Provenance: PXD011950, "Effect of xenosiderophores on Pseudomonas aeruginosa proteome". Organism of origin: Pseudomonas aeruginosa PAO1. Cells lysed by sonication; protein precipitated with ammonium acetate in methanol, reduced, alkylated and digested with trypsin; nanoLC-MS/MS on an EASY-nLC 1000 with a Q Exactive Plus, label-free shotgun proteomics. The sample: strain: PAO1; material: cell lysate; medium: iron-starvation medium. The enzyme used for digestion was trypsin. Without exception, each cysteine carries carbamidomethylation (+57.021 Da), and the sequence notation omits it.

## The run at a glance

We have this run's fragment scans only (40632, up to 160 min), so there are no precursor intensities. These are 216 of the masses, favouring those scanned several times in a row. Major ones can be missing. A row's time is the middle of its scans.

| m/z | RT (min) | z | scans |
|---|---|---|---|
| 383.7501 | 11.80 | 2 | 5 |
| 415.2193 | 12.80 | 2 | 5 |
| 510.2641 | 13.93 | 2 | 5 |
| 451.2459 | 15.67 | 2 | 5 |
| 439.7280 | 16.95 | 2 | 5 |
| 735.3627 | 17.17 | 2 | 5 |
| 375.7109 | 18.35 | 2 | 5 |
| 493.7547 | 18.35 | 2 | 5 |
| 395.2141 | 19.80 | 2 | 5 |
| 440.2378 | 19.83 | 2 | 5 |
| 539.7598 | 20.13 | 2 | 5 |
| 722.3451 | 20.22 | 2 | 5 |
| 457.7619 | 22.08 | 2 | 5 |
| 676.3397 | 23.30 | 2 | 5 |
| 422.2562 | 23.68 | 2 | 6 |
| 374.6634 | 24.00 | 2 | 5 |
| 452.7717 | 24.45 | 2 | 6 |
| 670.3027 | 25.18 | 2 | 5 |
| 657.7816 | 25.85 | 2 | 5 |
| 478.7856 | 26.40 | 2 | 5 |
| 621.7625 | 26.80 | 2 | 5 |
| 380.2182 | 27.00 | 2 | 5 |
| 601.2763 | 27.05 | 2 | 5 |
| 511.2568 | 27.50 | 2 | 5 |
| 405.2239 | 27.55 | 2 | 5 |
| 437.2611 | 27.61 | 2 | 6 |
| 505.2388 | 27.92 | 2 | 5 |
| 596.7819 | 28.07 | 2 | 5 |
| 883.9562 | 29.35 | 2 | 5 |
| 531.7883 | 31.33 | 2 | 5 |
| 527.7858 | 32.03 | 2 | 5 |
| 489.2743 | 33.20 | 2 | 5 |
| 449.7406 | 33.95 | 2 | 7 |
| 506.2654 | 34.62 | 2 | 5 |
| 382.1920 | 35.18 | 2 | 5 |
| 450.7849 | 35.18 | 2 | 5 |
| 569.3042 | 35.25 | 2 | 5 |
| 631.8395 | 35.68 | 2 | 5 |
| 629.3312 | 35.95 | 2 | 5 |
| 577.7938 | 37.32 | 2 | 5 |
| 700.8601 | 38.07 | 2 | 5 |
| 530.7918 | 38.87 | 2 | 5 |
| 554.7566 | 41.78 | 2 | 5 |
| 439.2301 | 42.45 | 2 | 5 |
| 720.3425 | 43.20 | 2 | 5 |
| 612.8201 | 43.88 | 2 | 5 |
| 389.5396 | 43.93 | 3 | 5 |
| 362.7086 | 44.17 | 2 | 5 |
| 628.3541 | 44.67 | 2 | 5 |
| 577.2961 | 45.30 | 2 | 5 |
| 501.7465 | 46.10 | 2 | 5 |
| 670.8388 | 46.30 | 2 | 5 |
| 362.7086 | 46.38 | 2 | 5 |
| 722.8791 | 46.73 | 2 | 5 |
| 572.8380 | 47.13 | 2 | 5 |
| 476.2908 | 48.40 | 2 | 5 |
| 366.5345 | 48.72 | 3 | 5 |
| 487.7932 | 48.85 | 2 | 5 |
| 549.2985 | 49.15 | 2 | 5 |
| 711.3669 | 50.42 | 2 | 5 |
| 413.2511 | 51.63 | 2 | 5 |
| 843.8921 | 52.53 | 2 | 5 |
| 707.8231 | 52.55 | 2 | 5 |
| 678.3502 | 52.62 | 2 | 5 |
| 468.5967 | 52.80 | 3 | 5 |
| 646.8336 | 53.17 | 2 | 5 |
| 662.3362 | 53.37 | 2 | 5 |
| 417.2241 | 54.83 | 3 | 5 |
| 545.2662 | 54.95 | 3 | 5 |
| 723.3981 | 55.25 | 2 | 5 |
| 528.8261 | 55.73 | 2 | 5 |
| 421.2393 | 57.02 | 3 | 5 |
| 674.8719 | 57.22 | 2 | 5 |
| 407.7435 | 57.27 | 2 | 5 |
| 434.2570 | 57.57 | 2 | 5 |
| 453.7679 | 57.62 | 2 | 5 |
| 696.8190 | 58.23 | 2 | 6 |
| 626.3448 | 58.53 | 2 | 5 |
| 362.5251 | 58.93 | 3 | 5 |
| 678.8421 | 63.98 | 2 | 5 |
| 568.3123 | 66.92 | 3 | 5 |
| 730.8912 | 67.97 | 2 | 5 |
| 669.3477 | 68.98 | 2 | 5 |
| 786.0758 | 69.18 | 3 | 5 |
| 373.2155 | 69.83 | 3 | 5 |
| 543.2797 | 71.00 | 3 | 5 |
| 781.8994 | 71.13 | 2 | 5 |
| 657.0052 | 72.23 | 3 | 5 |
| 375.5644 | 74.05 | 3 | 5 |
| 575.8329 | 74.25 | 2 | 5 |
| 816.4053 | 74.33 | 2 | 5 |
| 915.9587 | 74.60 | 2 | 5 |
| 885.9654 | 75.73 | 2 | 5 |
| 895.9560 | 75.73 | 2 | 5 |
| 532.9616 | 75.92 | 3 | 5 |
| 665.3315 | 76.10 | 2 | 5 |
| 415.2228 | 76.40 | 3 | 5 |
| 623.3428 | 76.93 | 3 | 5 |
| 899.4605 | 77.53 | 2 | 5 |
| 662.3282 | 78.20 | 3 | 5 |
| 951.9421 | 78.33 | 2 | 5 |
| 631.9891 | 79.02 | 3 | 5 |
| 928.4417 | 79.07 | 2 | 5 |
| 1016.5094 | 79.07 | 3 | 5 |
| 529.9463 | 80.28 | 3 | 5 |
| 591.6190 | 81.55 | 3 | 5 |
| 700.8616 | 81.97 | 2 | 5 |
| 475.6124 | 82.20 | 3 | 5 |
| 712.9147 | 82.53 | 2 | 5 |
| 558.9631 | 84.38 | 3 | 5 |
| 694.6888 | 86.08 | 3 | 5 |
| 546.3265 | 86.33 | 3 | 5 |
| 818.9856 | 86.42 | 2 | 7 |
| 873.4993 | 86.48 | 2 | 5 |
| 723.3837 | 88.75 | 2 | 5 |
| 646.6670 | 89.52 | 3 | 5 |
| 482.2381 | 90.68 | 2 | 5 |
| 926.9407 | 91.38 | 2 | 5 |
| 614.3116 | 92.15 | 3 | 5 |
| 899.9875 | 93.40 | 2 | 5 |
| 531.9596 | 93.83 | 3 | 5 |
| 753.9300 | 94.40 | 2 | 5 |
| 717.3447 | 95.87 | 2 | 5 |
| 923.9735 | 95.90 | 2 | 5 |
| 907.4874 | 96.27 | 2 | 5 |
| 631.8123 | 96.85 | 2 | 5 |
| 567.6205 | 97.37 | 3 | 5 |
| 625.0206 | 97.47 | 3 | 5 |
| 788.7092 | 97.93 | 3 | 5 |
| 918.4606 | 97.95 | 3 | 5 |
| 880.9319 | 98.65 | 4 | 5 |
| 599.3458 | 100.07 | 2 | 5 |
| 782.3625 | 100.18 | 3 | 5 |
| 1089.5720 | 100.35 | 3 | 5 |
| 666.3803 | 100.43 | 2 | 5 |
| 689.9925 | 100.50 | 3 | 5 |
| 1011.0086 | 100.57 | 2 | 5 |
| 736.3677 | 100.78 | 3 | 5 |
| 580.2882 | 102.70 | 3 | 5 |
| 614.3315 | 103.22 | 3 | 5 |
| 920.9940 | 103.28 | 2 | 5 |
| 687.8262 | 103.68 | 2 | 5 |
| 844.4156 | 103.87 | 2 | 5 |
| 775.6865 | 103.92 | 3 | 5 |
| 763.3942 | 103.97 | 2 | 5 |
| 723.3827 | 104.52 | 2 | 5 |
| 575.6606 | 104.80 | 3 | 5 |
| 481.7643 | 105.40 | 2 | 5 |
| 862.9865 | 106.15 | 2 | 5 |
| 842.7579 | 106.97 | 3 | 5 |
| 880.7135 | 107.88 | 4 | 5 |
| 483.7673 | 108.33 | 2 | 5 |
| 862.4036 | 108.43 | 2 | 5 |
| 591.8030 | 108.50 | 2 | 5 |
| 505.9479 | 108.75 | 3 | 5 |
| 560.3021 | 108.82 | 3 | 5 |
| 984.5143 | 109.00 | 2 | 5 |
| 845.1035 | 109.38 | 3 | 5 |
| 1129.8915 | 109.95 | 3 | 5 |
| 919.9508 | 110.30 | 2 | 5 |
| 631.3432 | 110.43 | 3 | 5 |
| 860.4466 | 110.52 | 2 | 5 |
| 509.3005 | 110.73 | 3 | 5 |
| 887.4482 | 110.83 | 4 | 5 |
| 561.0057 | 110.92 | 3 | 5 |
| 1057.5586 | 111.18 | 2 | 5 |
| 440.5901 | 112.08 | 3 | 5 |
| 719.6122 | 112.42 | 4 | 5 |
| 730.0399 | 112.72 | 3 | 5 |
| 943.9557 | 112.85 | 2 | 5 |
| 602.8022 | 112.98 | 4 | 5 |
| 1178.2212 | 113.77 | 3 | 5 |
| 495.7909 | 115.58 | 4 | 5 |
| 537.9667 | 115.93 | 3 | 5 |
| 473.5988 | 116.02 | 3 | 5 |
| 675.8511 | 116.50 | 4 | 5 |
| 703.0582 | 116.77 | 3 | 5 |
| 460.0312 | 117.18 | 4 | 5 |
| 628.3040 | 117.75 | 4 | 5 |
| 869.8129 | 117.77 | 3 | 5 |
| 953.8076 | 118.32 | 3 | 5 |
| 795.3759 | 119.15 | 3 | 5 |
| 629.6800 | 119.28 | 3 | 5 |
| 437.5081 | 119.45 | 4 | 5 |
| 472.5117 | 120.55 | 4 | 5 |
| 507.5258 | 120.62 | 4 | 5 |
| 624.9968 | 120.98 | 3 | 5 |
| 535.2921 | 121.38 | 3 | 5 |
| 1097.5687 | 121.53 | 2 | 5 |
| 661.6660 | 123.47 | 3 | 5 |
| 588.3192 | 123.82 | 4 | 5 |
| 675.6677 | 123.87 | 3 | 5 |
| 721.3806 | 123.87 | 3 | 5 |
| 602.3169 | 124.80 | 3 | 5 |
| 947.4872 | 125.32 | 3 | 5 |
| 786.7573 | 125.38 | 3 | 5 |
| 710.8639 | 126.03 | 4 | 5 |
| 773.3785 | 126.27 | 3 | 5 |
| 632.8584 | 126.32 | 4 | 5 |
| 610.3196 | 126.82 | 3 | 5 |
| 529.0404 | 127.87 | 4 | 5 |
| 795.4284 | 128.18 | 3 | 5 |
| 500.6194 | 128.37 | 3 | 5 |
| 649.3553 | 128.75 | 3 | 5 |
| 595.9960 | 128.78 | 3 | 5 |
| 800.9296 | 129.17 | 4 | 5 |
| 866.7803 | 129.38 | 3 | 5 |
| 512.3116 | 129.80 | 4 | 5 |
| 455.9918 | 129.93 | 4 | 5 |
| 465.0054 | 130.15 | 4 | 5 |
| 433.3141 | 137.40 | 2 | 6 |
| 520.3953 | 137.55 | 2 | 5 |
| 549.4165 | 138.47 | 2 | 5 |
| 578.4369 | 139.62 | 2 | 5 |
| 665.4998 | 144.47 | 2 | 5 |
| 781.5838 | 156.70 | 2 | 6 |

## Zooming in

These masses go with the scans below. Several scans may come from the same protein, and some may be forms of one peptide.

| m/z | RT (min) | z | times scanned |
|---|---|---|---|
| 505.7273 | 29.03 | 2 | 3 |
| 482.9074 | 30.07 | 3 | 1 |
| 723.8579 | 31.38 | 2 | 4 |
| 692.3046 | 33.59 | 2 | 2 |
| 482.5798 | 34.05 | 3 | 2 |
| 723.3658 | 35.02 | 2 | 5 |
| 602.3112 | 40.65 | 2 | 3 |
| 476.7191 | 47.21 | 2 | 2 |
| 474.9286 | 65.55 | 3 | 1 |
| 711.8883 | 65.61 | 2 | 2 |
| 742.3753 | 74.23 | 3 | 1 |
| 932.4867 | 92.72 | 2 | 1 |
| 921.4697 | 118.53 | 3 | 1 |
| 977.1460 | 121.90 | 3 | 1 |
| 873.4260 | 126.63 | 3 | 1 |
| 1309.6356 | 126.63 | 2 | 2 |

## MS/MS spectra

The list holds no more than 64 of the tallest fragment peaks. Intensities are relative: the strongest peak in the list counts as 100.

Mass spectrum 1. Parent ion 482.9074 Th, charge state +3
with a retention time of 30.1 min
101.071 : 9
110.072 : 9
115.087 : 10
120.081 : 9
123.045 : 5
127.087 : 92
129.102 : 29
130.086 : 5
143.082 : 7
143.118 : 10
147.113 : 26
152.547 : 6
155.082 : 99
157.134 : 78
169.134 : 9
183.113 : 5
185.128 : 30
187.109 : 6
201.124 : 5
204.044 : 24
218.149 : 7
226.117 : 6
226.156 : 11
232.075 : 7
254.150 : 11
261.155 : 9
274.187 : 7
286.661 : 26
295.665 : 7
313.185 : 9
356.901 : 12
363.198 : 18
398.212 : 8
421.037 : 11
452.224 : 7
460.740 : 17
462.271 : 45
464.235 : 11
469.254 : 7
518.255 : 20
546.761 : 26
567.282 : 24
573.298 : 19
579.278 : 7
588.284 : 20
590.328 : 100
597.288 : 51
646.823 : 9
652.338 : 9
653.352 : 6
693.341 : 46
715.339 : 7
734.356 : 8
Top candidate: GPVTGN(+0.98)NISHAHNK
Match probability: 0.90
Next best: GPVTGNN(+0.98)ISHAHNK (0.05)
From: Large ribosomal subunit protein bL28 (rpmB, Q9HTN8)
Assigned peaks for the first candidate: 110.07 -> immonium H | 127.09 -> a2+ | 129.10 -> y1-H2O+ | 130.09 -> y1-NH3+ | 147.11 -> y1+ | 155.08 -> b2+ | 183.11 -> int(VT-H2O) | 201.12 -> int(VT) | 226.16 -> a3+ | 254.15 -> b3+ | 261.16 -> y2+ | 398.21 -> y3+ | 452.22 -> y4-NH3+ | 460.74 -> y8++ | 469.25 -> y4+ | 518.26 -> y9++ | 546.76 -> y10++ | 588.28 -> y11-H2O++ | 597.29 -> y11++ | 646.82 -> y12++ | 693.34 -> y6+

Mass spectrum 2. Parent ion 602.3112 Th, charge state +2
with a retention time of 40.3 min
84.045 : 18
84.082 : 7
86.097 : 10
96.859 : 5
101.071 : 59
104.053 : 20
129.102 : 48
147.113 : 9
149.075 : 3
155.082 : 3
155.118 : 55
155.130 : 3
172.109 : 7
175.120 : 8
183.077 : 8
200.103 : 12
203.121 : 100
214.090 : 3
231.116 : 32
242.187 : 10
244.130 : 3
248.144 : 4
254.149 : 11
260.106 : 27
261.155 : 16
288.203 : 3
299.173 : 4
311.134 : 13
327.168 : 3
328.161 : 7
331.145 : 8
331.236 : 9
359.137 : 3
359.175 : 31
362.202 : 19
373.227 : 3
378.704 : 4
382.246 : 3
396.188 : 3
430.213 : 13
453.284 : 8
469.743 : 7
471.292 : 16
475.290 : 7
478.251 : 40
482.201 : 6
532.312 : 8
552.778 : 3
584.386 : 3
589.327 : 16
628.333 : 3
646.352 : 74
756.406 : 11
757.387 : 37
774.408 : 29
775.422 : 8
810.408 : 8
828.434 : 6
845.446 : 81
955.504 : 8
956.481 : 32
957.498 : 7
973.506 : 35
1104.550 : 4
Top candidate: VMQAQGGGLTNK
Match probability: 0.99
From: Serine hydroxymethyltransferase 2 (glyA2, Q9I138)
Assigned peaks: 84.05 -> immonium Q-NH3 | 84.08 -> immonium K-NH3 | 86.10 -> immonium L/I | 101.07 -> immonium Q | 104.05 -> immonium M | 129.10 -> y1-H2O+ | 147.11 -> y1+ | 172.11 -> int(QA-CO) | 200.10 -> int(QA) | 203.12 -> a2+ | 231.12 -> b2+ | 244.13 -> y2-NH3+ | 260.11 -> int(MQ) | 261.16 -> y2+ | 328.16 -> int(QAQ) | 331.15 -> int(MQA) | 359.18 -> b3+ | 362.20 -> y3+ | 378.70 -> y8-H2O++ | 430.21 -> b4+ | 475.29 -> y4+ | 478.25 -> y10-H2O++ | 532.31 -> y5+ | 552.78 -> y11++ | 589.33 -> y6+ | 628.33 -> y7-H2O+ | 646.35 -> y7+ | 756.41 -> y8-H2O+ | 757.39 -> y8-NH3+ | 774.41 -> y8+ | 828.43 -> y9-NH3+ | 845.45 -> y9+ | 955.50 -> y10-H2O+ | 956.48 -> y10-NH3+ | 973.51 -> y10+ | 1104.55 -> y11+

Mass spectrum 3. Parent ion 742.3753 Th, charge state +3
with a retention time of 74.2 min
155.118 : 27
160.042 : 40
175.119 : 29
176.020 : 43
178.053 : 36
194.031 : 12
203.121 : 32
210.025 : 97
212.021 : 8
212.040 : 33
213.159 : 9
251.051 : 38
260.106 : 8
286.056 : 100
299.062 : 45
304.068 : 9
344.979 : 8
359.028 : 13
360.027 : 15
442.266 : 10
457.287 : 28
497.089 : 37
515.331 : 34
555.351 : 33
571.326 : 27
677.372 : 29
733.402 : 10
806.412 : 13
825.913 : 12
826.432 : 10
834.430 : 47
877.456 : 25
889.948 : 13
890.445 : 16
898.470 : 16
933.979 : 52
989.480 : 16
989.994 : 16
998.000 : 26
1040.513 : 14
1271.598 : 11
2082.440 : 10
Top candidate: VMQAQGGGLTNKYAEGYPGKR
Match probability: 0.99
From: Serine hydroxymethyltransferase 2 (glyA2, Q9I138)
Assigned peaks: 175.12 -> y1+ | 203.12 -> a2+ | 457.29 -> y4+ | 677.37 -> y6+ | 806.41 -> y7+ | 825.91 -> y16-NH3++ | 834.43 -> y16++ | 877.46 -> y8+ | 889.95 -> y17-NH3++ | 890.45 -> y17-NH3++ 13C | 898.47 -> y17++ | 933.98 -> y18++ | 989.48 -> y19-NH3++ | 998.00 -> y19++ | 1040.51 -> y9+

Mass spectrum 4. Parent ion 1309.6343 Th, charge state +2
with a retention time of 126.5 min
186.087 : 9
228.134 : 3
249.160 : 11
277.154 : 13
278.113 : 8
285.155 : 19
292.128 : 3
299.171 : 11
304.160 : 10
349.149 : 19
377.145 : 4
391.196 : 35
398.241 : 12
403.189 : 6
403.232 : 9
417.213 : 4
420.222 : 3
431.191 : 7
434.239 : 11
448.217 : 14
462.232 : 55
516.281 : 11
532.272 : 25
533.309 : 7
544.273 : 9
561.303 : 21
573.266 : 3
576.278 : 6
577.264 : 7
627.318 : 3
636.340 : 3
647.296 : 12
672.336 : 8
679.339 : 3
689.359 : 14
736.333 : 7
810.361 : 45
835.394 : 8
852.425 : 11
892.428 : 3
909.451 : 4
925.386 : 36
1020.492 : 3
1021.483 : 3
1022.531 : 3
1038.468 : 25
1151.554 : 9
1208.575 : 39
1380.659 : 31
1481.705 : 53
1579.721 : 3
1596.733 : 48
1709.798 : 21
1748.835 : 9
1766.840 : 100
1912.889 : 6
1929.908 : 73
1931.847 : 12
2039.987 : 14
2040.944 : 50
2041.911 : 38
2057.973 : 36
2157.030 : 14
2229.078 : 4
Top candidate: LYNAVQYGLDTATGLIDYDEVER
Match probability: 0.99
From: Serine hydroxymethyltransferase 2 (glyA2, Q9I138) (or a close relative)
Assigned peaks: 186.09 -> int(NA) | 228.13 -> int(VQ) | 249.16 -> a2+ | 277.15 -> b2+ | 278.11 -> int(YN) | 285.16 -> int(NAV) | 292.13 -> int(QY) | 299.17 -> int(AVQ) | 304.16 -> y2+ | 349.15 -> int(YNA) | 391.20 -> b3+ | 403.23 -> y3+ | 434.24 -> a4+ | 448.22 -> int(YNAV) | 462.23 -> b4+ | 532.27 -> y4+ | 533.31 -> a5+ | 544.27 -> b5-NH3+ | 561.30 -> b5+ | 647.30 -> y5+ | 672.34 -> b6-NH3+ | 689.36 -> b6+ | 810.36 -> y6+ | 835.39 -> b7-NH3+ | 852.43 -> b7+ | 909.45 -> b8+ | 925.39 -> y7+ | 1022.53 -> b9+ | 1038.47 -> y8+ | 1151.55 -> y9+ | 1208.58 -> y10+ | 1380.66 -> y12+ | 1481.71 -> y13+ | 1596.73 -> y14+ | 1748.84 -> y16-H2O+ | 1766.84 -> y16+ | 1912.89 -> y17-NH3+ | 1929.91 -> y17+ | 2040.94 -> y18-NH3+ | 2057.97 -> y18+ | 2157.03 -> y19+

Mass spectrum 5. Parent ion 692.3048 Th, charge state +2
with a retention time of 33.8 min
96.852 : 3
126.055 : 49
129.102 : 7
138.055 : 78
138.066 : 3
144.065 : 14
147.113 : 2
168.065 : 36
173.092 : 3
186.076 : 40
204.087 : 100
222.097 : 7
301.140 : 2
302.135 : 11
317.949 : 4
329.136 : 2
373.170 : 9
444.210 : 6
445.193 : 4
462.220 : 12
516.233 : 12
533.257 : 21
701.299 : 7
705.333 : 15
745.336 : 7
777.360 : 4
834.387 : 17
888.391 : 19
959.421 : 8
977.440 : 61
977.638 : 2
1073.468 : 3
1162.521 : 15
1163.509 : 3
Top candidate: no confident match

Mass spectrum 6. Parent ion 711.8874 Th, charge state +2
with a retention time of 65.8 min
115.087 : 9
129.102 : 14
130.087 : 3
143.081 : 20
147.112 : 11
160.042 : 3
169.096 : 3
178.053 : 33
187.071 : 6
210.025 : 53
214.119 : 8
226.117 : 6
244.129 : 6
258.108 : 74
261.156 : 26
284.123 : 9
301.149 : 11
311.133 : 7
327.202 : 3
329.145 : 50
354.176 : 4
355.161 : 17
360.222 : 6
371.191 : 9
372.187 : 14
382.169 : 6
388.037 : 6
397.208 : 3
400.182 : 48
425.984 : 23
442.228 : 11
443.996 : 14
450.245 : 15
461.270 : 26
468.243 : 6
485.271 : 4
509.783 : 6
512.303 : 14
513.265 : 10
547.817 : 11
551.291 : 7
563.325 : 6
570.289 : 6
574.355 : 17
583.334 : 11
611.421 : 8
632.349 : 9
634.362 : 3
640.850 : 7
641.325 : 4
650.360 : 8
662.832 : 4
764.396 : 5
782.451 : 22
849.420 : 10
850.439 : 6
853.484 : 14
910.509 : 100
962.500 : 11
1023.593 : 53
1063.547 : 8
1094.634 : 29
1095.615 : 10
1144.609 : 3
Top candidate: AADAALGAAHITVNK
Match probability: 0.99
From: Serine hydroxymethyltransferase 2 (glyA2, Q9I138)
Assigned peaks: 115.09 -> a2+ | 129.10 -> y1-H2O+ | 130.09 -> y1-NH3+ | 143.08 -> b2+ | 147.11 -> y1+ | 187.07 -> int(AD) | 214.12 -> int(VN) | 244.13 -> y2-NH3+ | 258.11 -> b3+ | 261.16 -> y2+ | 301.15 -> a4+ | 311.13 -> b4-H2O+ | 329.15 -> b4+ | 360.22 -> y3+ | 371.19 -> int(DAAL) | 372.19 -> a5+ | 382.17 -> b5-H2O+ | 400.18 -> b5+ | 461.27 -> y4+ | 485.27 -> a6+ | 512.30 -> y10++ | 513.27 -> b6+ | 547.82 -> y11++ | 570.29 -> b7+ | 574.36 -> y5+ | 583.33 -> y12++ | 640.85 -> y13++ | 641.33 -> b8+ | 782.45 -> y7+ | 849.42 -> b10+ | 853.48 -> y8+ | 910.51 -> y9+ | 962.50 -> b11+ | 1023.59 -> y10+ | 1063.55 -> b12+ | 1094.63 -> y11+ | 1144.61 -> b13-H2O+

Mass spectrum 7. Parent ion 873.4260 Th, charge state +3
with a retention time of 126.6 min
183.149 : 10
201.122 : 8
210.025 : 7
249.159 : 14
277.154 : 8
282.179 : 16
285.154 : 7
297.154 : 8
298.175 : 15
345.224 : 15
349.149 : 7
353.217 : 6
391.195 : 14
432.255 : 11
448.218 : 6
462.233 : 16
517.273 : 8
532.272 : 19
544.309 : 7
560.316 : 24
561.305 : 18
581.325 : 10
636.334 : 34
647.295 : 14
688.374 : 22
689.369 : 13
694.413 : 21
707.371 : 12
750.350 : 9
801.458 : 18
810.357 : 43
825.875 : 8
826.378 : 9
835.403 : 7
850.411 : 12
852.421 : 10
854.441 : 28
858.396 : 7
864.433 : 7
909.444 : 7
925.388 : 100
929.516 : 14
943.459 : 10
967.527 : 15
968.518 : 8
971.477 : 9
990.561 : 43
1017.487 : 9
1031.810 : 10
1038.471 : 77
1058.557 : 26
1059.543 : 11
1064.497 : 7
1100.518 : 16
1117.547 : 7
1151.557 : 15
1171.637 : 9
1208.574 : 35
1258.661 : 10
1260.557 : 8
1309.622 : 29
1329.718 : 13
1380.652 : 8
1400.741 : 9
Same neutral mass as scan 4, in a different charge state and at about the same time. The peaks in common include that scan's y4+, y5+, y6+, y7+, y8+, y9+, y10+ and y12+.
Top candidate: LYNAVQYGLDTATGLIDYDEVER
Match probability: 0.99
From: Serine hydroxymethyltransferase 2 (glyA2, Q9I138) (or a close relative)
Assigned peaks: 249.16 -> a2+ | 277.15 -> b2+ | 285.15 -> int(NAV) | 349.15 -> int(YNA) | 391.20 -> b3+ | 448.22 -> int(YNAV) | 462.23 -> b4+ | 532.27 -> y4+ | 561.31 -> b5+ | 647.30 -> y5+ | 689.37 -> b6+ | 810.36 -> y6+ | 835.40 -> b7-NH3+ | 852.42 -> b7+ | 909.44 -> b8+ | 925.39 -> y7+ | 1038.47 -> y8+ | 1151.56 -> y9+ | 1208.57 -> y10+ | 1309.62 -> b12+ | 1380.65 -> y12+

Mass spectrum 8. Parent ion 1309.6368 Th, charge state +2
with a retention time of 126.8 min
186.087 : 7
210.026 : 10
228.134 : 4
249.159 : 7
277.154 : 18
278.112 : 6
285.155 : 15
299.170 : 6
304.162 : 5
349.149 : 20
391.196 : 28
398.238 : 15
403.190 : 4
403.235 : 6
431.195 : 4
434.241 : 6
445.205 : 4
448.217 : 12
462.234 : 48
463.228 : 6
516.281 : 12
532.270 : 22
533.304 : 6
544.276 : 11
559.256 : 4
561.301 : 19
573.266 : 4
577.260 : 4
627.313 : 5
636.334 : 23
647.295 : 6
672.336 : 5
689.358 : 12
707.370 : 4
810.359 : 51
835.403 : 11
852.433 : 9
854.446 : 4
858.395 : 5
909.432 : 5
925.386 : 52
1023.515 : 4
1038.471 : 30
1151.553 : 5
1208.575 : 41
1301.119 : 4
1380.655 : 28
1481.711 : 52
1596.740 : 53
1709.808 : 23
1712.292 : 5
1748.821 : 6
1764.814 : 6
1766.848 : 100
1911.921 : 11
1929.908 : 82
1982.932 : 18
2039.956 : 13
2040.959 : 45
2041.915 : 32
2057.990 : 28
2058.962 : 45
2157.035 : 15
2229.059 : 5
The same neutral mass as scan 7, in a different charge state and at about the same time. Shared peaks include that scan's y4+, y5+, y6+, y7+, y8+, y9+, y10+ and y12+.
Top candidate: LYNAVQYGLDTATGLIDYDEVER
Match probability: 0.99
From: Serine hydroxymethyltransferase 2 (glyA2, Q9I138) (or a close relative)
Assigned peaks: 186.09 -> int(NA) | 228.13 -> int(VQ) | 249.16 -> a2+ | 277.15 -> b2+ | 278.11 -> int(YN) | 285.16 -> int(NAV) | 299.17 -> int(AVQ) | 304.16 -> y2+ | 349.15 -> int(YNA) | 391.20 -> b3+ | 403.24 -> y3+ | 434.24 -> a4+ | 445.21 -> b4-NH3+ | 448.22 -> int(YNAV) | 462.23 -> b4+ | 532.27 -> y4+ | 533.30 -> a5+ | 544.28 -> b5-NH3+ | 561.30 -> b5+ | 647.30 -> y5+ | 672.34 -> b6-NH3+ | 689.36 -> b6+ | 810.36 -> y6+ | 835.40 -> b7-NH3+ | 852.43 -> b7+ | 909.43 -> b8+ | 925.39 -> y7+ | 1038.47 -> y8+ | 1151.55 -> y9+ | 1208.58 -> y10+ | 1301.12 -> prec-NH3++ | 1380.66 -> y12+ | 1481.71 -> y13+ | 1596.74 -> y14+ | 1709.81 -> y15+ | 1748.82 -> y16-H2O+ | 1766.85 -> y16+ | 1911.92 -> y17-H2O+ | 1929.91 -> y17+ | 2039.96 -> y18-H2O+ | 2040.96 -> y18-NH3+ | 2057.99 -> y18+ | 2157.04 -> y19+

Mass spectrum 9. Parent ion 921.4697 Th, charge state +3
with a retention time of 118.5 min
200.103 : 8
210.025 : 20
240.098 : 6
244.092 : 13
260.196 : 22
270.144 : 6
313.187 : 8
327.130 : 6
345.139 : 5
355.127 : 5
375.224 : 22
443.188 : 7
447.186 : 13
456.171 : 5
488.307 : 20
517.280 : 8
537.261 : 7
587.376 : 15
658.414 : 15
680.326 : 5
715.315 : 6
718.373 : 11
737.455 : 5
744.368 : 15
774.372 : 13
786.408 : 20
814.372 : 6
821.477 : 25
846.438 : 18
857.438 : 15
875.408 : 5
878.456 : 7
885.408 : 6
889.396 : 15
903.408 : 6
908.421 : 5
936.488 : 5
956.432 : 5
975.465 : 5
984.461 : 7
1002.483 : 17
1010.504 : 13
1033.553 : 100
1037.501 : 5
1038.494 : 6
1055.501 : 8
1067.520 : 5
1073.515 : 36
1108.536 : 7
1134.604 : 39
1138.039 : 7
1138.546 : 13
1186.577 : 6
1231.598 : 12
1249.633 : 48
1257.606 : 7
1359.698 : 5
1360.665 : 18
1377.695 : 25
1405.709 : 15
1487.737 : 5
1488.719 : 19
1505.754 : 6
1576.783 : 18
Top candidate: VSTAGSAEEGLALAQQDTPDYAVLDLK
Match probability: 0.90
From: RoxR (roxR, Q9HVS8)
Assigned peaks: 200.10 -> int(AQ) | 244.09 -> int(QD) | 260.20 -> y2+ | 270.14 -> b3-H2O+ | 313.19 -> int(LAQ) | 327.13 -> int(QDT-H2O) | 345.14 -> int(QDT) | 375.22 -> y3+ | 443.19 -> int(AQQD) | 447.19 -> int(PDYA) | 488.31 -> y4+ | 517.28 -> y9++ | 587.38 -> y5+ | 658.41 -> y6+ | 744.37 -> y13-H2O++ | 821.48 -> y7+ | 889.40 -> b10+ | 984.46 -> b11-H2O+ | 1002.48 -> b11+ | 1033.55 -> y9+ | 1055.50 -> b12-H2O+ | 1073.52 -> b12+ | 1134.60 -> y10+ | 1249.63 -> y11+ | 1359.70 -> y12-H2O+ | 1360.67 -> y12-NH3+ | 1377.70 -> y12+ | 1487.74 -> y13-H2O+ | 1488.72 -> y13-NH3+ | 1505.75 -> y13+ | 1576.78 -> y14+

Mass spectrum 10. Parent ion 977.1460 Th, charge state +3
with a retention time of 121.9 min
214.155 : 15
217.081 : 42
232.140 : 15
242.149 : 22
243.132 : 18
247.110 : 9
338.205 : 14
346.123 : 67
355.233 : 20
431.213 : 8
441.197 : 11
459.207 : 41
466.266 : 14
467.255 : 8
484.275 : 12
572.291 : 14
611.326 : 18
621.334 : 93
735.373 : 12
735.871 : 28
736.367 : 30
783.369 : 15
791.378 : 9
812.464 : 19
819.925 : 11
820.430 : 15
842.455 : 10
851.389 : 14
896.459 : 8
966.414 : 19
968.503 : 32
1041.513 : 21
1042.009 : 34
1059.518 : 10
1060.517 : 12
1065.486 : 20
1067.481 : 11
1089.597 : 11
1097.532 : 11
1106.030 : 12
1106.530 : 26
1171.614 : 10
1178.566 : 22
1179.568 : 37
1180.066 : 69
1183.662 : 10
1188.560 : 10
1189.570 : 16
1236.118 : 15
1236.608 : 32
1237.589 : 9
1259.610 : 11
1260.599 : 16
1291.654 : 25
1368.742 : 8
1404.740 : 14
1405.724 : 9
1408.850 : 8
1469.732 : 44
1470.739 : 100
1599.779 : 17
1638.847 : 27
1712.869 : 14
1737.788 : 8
Top candidate: SEELLFEGEEQPHLLLVDDDPTFTR
Match probability: 0.99
From: RoxR (roxR, Q9HVS8)
Assigned peaks: 217.08 -> b2+ | 243.13 -> int(EL) | 346.12 -> b3+ | 431.21 -> a4+ | 441.20 -> b4-H2O+ | 459.21 -> b4+ | 572.29 -> b5+ | 621.33 -> y5+ | 736.37 -> y6+ | 819.93 -> y14++ | 820.43 -> y14++ 13C | 851.39 -> y7+ | 966.41 -> y8+ | 1041.51 -> y18++ | 1042.01 -> y18++ 13C | 1065.49 -> y9+ | 1097.53 -> b19++ | 1106.03 -> y19++ | 1106.53 -> y19++ 13C | 1178.57 -> y10+ | 1179.57 -> y20++ | 1180.07 -> y20++ 13C | 1236.12 -> y21++ | 1291.65 -> y11+ | 1404.74 -> y12+ | 1638.85 -> y14+
Probable co-eluting peptide: QLLEPLAEYLGDHEIGR/2 at m/z 977.01, with 232.14 -> y2+ | 242.15 -> b2+ | 355.23 -> b3+ | 484.28 -> b4+ | 611.33 -> y5+ | 783.37 -> y7+ | 896.46 -> y8+ | 1059.52 -> y9+ | 1188.56 -> y10+ | 1469.73 -> y13+

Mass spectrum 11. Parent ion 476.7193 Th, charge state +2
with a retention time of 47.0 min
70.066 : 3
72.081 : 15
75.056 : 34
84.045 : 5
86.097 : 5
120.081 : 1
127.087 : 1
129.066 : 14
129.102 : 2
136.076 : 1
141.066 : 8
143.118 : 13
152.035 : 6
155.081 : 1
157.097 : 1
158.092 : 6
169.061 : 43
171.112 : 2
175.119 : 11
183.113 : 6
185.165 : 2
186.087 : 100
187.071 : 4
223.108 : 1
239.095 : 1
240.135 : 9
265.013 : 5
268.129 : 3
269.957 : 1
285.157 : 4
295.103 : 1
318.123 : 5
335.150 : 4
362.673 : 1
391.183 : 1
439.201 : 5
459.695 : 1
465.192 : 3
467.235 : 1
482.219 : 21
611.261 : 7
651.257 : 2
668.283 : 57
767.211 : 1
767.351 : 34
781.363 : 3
Top candidate: GQVGEFCR
Match probability: 0.99
From: Serine hydroxymethyltransferase 2 (glyA2, Q9I138)
Assigned peaks: 72.08 -> immonium V | 84.05 -> immonium E-H2O | 120.08 -> immonium F | 129.10 -> int(VG-CO) | 157.10 -> int(VG) | 158.09 -> a2+ | 169.06 -> b2-NH3+ | 175.12 -> y1+ | 186.09 -> b2+ | 187.07 -> int(GE) | 268.13 -> b3-NH3+ | 285.16 -> b3+ | 318.12 -> y2-NH3+ | 335.15 -> y2+ | 439.20 -> y7-H2O++ | 465.19 -> y3-NH3+ | 482.22 -> y3+ | 611.26 -> y4+ | 651.26 -> y5-NH3+ | 668.28 -> y5+ | 767.35 -> y6+

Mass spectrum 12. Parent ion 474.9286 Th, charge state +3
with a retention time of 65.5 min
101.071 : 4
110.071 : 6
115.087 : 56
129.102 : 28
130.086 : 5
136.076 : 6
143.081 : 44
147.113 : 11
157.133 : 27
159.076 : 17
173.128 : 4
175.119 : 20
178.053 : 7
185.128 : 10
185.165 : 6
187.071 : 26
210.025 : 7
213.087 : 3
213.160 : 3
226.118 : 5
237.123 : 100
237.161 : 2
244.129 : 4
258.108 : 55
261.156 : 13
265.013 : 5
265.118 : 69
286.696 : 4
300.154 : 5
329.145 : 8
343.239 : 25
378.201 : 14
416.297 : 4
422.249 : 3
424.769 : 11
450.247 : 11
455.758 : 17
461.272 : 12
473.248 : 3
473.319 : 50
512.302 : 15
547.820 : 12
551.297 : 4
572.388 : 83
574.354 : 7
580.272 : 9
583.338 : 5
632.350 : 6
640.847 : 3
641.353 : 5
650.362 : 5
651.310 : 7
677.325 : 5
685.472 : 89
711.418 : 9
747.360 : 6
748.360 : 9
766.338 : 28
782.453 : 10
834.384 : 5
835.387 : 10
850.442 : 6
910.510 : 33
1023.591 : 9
Same neutral mass as scan 6, at another charge and at about the same time. Shared peaks include scan 6's y5+, y7+, y9+, y10+, y10++, y11++, y12++ and y13++.
Top candidate: AADAALGAAHITVNK
Match probability: 0.99
From: Serine hydroxymethyltransferase 2 (glyA2, Q9I138)
Assigned peaks: 110.07 -> immonium H | 115.09 -> a2+ | 129.10 -> y1-H2O+ | 130.09 -> y1-NH3+ | 143.08 -> b2+ | 147.11 -> y1+ | 244.13 -> y2-NH3+ | 258.11 -> b3+ | 261.16 -> y2+ | 329.15 -> b4+ | 455.76 -> y9++ | 461.27 -> y4+ | 512.30 -> y10++ | 547.82 -> y11++ | 574.35 -> y5+ | 583.34 -> y12++ | 640.85 -> y13++ | 711.42 -> y6+ | 782.45 -> y7+ | 910.51 -> y9+ | 1023.59 -> y10+
Probable co-eluting peptide: TYIVGLKR/2 at m/z 475.29, with 175.12 -> y1+ | 265.12 -> b2+ | 378.20 -> b3+ | 416.30 -> y3+ | 473.32 -> y4+ | 572.39 -> y5+ | 685.47 -> y6+

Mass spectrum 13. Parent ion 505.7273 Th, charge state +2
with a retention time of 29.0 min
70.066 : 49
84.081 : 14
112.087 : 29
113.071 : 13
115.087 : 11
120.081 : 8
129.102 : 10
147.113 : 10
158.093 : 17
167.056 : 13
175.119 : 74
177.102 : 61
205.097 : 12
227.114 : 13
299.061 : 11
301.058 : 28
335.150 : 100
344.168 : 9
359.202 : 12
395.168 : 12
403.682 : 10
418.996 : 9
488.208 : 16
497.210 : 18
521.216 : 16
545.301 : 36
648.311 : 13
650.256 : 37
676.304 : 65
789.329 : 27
Top candidate: GFREGECR
Match probability: 0.99
From: Serine hydroxymethyltransferase 2 (glyA2, Q9I138)
Assigned peaks: 112.09 -> immonium R-NH3 | 120.08 -> immonium F | 158.09 -> y1-NH3+ | 175.12 -> y1+ | 177.10 -> a2+ | 205.10 -> b2+ | 335.15 -> y2+ | 344.17 -> b3-NH3+ | 395.17 -> y6-NH3++ | 403.68 -> y6++ | 497.21 -> prec-NH3++ | 521.22 -> y4+ | 648.31 -> a6+ | 650.26 -> y5+ | 676.30 -> b6+ | 789.33 -> y6-NH3+

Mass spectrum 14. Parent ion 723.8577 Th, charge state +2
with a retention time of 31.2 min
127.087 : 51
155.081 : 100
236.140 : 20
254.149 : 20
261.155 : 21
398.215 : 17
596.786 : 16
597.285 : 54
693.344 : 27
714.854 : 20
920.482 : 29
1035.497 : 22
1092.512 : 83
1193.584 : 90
The same neutral mass as scan 1, in a different charge state. Shared peaks include that scan's b2+, b3+, y2+, y3+, y6+ and y11++.
Top candidate: GPVTGN(+0.98)NISHAHNK
Match probability: 0.90
Next best: GPVTGNN(+0.98)ISHAHNK (0.05)
From: Large ribosomal subunit protein bL28 (rpmB, Q9HTN8)
Assigned peaks for the first candidate: 127.09 -> a2+ | 155.08 -> b2+ | 236.14 -> b3-H2O+ | 254.15 -> b3+ | 261.16 -> y2+ | 398.22 -> y3+ | 597.29 -> y11++ | 693.34 -> y6+ | 714.85 -> prec-H2O++ | 920.48 -> y8+ | 1035.50 -> y9+ | 1092.51 -> y10+ | 1193.58 -> y11+

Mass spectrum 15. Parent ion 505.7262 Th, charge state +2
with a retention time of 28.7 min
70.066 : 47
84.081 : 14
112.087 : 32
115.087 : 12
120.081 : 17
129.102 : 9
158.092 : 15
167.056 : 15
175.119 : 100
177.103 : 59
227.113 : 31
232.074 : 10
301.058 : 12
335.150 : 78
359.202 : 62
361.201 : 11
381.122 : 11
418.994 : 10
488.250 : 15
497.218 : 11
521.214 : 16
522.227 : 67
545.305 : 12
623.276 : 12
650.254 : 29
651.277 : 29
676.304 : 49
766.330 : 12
The same precursor as scan 13 and at about the same time. The peaks in common include scan 13's b6+, y1+, y2+, y4+ and y5+.
Top candidate: GFREGECR
Match probability: 0.98
From: Serine hydroxymethyltransferase 2 (glyA2, Q9I138)
Assigned peaks: 112.09 -> immonium R-NH3 | 120.08 -> immonium F | 158.09 -> y1-NH3+ | 175.12 -> y1+ | 177.10 -> a2+ | 335.15 -> y2+ | 361.20 -> b3+ | 497.22 -> prec-NH3++ | 521.21 -> y4+ | 650.25 -> y5+ | 676.30 -> b6+
Probable co-eluting peptide: SRYDEPSR/2 at m/z 505.24, with 359.20 -> y3+ | 488.25 -> y4+ | 522.23 -> b4+ | 651.28 -> b5+

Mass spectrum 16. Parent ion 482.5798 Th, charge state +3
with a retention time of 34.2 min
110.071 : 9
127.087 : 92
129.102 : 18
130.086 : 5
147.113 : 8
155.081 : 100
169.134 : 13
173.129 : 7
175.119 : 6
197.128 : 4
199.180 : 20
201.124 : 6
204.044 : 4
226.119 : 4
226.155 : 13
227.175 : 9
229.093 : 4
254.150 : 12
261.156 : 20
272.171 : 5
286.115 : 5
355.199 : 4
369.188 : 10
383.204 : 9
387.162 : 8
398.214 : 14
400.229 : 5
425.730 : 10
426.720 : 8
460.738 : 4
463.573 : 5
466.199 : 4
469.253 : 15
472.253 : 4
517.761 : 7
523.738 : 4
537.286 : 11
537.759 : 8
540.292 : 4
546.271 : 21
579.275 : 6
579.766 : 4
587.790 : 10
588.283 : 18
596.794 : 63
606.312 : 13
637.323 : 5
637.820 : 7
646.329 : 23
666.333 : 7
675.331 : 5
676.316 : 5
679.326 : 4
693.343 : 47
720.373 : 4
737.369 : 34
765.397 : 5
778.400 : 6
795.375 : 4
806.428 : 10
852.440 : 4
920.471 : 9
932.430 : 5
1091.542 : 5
Against scan 1, the neutral mass is about 0.98 Da lighter. The peaks in common include that scan's b2+, b3+, y1+, y2+, y3+, y4+, y6+ and y8++. Moved by the same mass, divided by the ion's charge: scan 1's y9++ to 517.76, y10++ to 546.27, y11++ to 596.79, y12++ to 646.33.
Top candidate: GPVTGNNISHAHNK
Match probability: 0.99
From: Large ribosomal subunit protein bL28 (rpmB, Q9HTN8)
Assigned peaks: 110.07 -> immonium H | 127.09 -> a2+ | 129.10 -> y1-H2O+ | 130.09 -> y1-NH3+ | 147.11 -> y1+ | 155.08 -> b2+ | 169.13 -> int(PV-CO) | 173.13 -> int(VT-CO) | 197.13 -> int(PV) | 201.12 -> int(VT) | 226.16 -> a3+ | 229.09 -> int(NN) | 254.15 -> b3+ | 261.16 -> y2+ | 286.12 -> int(GNN) | 355.20 -> b4+ | 387.16 -> int(TGNN) | 398.21 -> y3+ | 460.74 -> y8++ | 463.57 -> y13+++ | 469.25 -> y4+ | 517.76 -> y9++ | 537.76 -> y10-NH3++ | 546.27 -> y10++ | 587.79 -> y11-H2O++ | 588.28 -> y11-NH3++ | 596.79 -> y11++ | 606.31 -> y5+ | 637.32 -> y12-H2O++ | 637.82 -> y12-NH3++ | 646.33 -> y12++ | 675.33 -> y6-H2O+ | 676.32 -> y6-NH3+ | 693.34 -> y6+ | 806.43 -> y7+ | 920.47 -> y8+ | 1091.54 -> y10+

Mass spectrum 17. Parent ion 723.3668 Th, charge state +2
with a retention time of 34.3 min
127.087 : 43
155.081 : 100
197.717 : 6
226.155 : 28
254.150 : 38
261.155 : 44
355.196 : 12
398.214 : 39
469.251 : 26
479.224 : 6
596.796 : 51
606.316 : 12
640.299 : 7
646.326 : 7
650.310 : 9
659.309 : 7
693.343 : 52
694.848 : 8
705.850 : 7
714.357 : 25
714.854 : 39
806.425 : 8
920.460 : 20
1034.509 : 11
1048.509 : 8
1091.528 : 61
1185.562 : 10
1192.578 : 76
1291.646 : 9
Same neutral mass as scan 16, in a different charge state and at about the same time. The peaks in common include that scan's y4+, y5+, y6+, y7+, y8+, y10+, y11++ and y12++.
Top candidate: GPVTGNNISHAHNK
Match probability: 0.99
From: Large ribosomal subunit protein bL28 (rpmB, Q9HTN8)
Assigned peaks: 127.09 -> a2+ | 155.08 -> b2+ | 226.16 -> a3+ | 254.15 -> b3+ | 261.16 -> y2+ | 355.20 -> b4+ | 398.21 -> y3+ | 469.25 -> y4+ | 596.80 -> y11++ | 606.32 -> y5+ | 640.30 -> b7+ | 646.33 -> y12++ | 650.31 -> b13++ | 693.34 -> y6+ | 694.85 -> y13++ | 714.36 -> prec-H2O++ | 714.85 -> prec-NH3++ | 806.43 -> y7+ | 920.46 -> y8+ | 1034.51 -> y9+ | 1048.51 -> b11+ | 1091.53 -> y10+ | 1185.56 -> b12+ | 1192.58 -> y11+ | 1291.65 -> y12+

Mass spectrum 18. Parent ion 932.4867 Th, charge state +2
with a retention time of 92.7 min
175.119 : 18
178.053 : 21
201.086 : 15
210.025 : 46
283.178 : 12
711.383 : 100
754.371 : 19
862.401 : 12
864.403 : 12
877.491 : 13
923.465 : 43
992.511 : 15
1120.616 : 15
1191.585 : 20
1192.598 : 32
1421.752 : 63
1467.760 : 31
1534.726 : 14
Top candidate: EALEPGFKDYQAQVIR
Match probability: 0.90
From: Serine hydroxymethyltransferase 2 (glyA2, Q9I138) (or a close relative)
Assigned peaks: 175.12 -> y1+ | 201.09 -> b2+ | 711.38 -> y12++ | 877.49 -> y7+ | 923.47 -> prec-H2O++ | 992.51 -> y8+ | 1120.62 -> y9+ | 1421.75 -> y12+

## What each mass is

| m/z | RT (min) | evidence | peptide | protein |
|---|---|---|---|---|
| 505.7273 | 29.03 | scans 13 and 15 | GFREGECR | glyA2 |
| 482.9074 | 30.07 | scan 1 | GPVTGN(+0.98)NISHAHNK (site uncertain) | rpmB |
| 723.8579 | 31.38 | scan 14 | GPVTGN(+0.98)NISHAHNK (site uncertain) | rpmB |
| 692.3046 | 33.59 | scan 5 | no label | - |
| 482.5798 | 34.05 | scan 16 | GPVTGNNISHAHNK | rpmB |
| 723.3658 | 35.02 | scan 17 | GPVTGNNISHAHNK | rpmB |
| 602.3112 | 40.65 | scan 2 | VMQAQGGGLTNK | glyA2 |
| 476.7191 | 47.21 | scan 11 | GQVGEFCR | glyA2 |
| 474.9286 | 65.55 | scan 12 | AADAALGAAHITVNK | glyA2 |
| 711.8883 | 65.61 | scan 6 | AADAALGAAHITVNK | glyA2 |
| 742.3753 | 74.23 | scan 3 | VMQAQGGGLTNKYAEGYPGKR | glyA2 |
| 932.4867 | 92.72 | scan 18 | EALEPGFKDYQAQVIR | glyA2 (or a close relative) |
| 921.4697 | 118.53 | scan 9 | VSTAGSAEEGLALAQQDTPDYAVLDLK | roxR |
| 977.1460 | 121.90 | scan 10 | SEELLFEGEEQPHLLLVDDDPTFTR | roxR |
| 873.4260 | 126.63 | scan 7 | LYNAVQYGLDTATGLIDYDEVER | glyA2 (or a close relative) |
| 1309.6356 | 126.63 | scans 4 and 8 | LYNAVQYGLDTATGLIDYDEVER | glyA2 (or a close relative) |

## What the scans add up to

- Scans 2, 3, 4, 6, 7, 8, 11, 12, 13, 15 and 18: 7 peptides of Serine hydroxymethyltransferase 2 (glyA2, Q9I138). These scans cover residues 43-63, 139-161, 278-293, 332-346, 373-380 and 404-411 of its 418 residues. 2 of the peptides could also come from a close relative.
- Scans 9 and 10: 2 peptides of RoxR (roxR, Q9HVS8). These scans cover residues 2-26 and 39-65 of its 186 residues.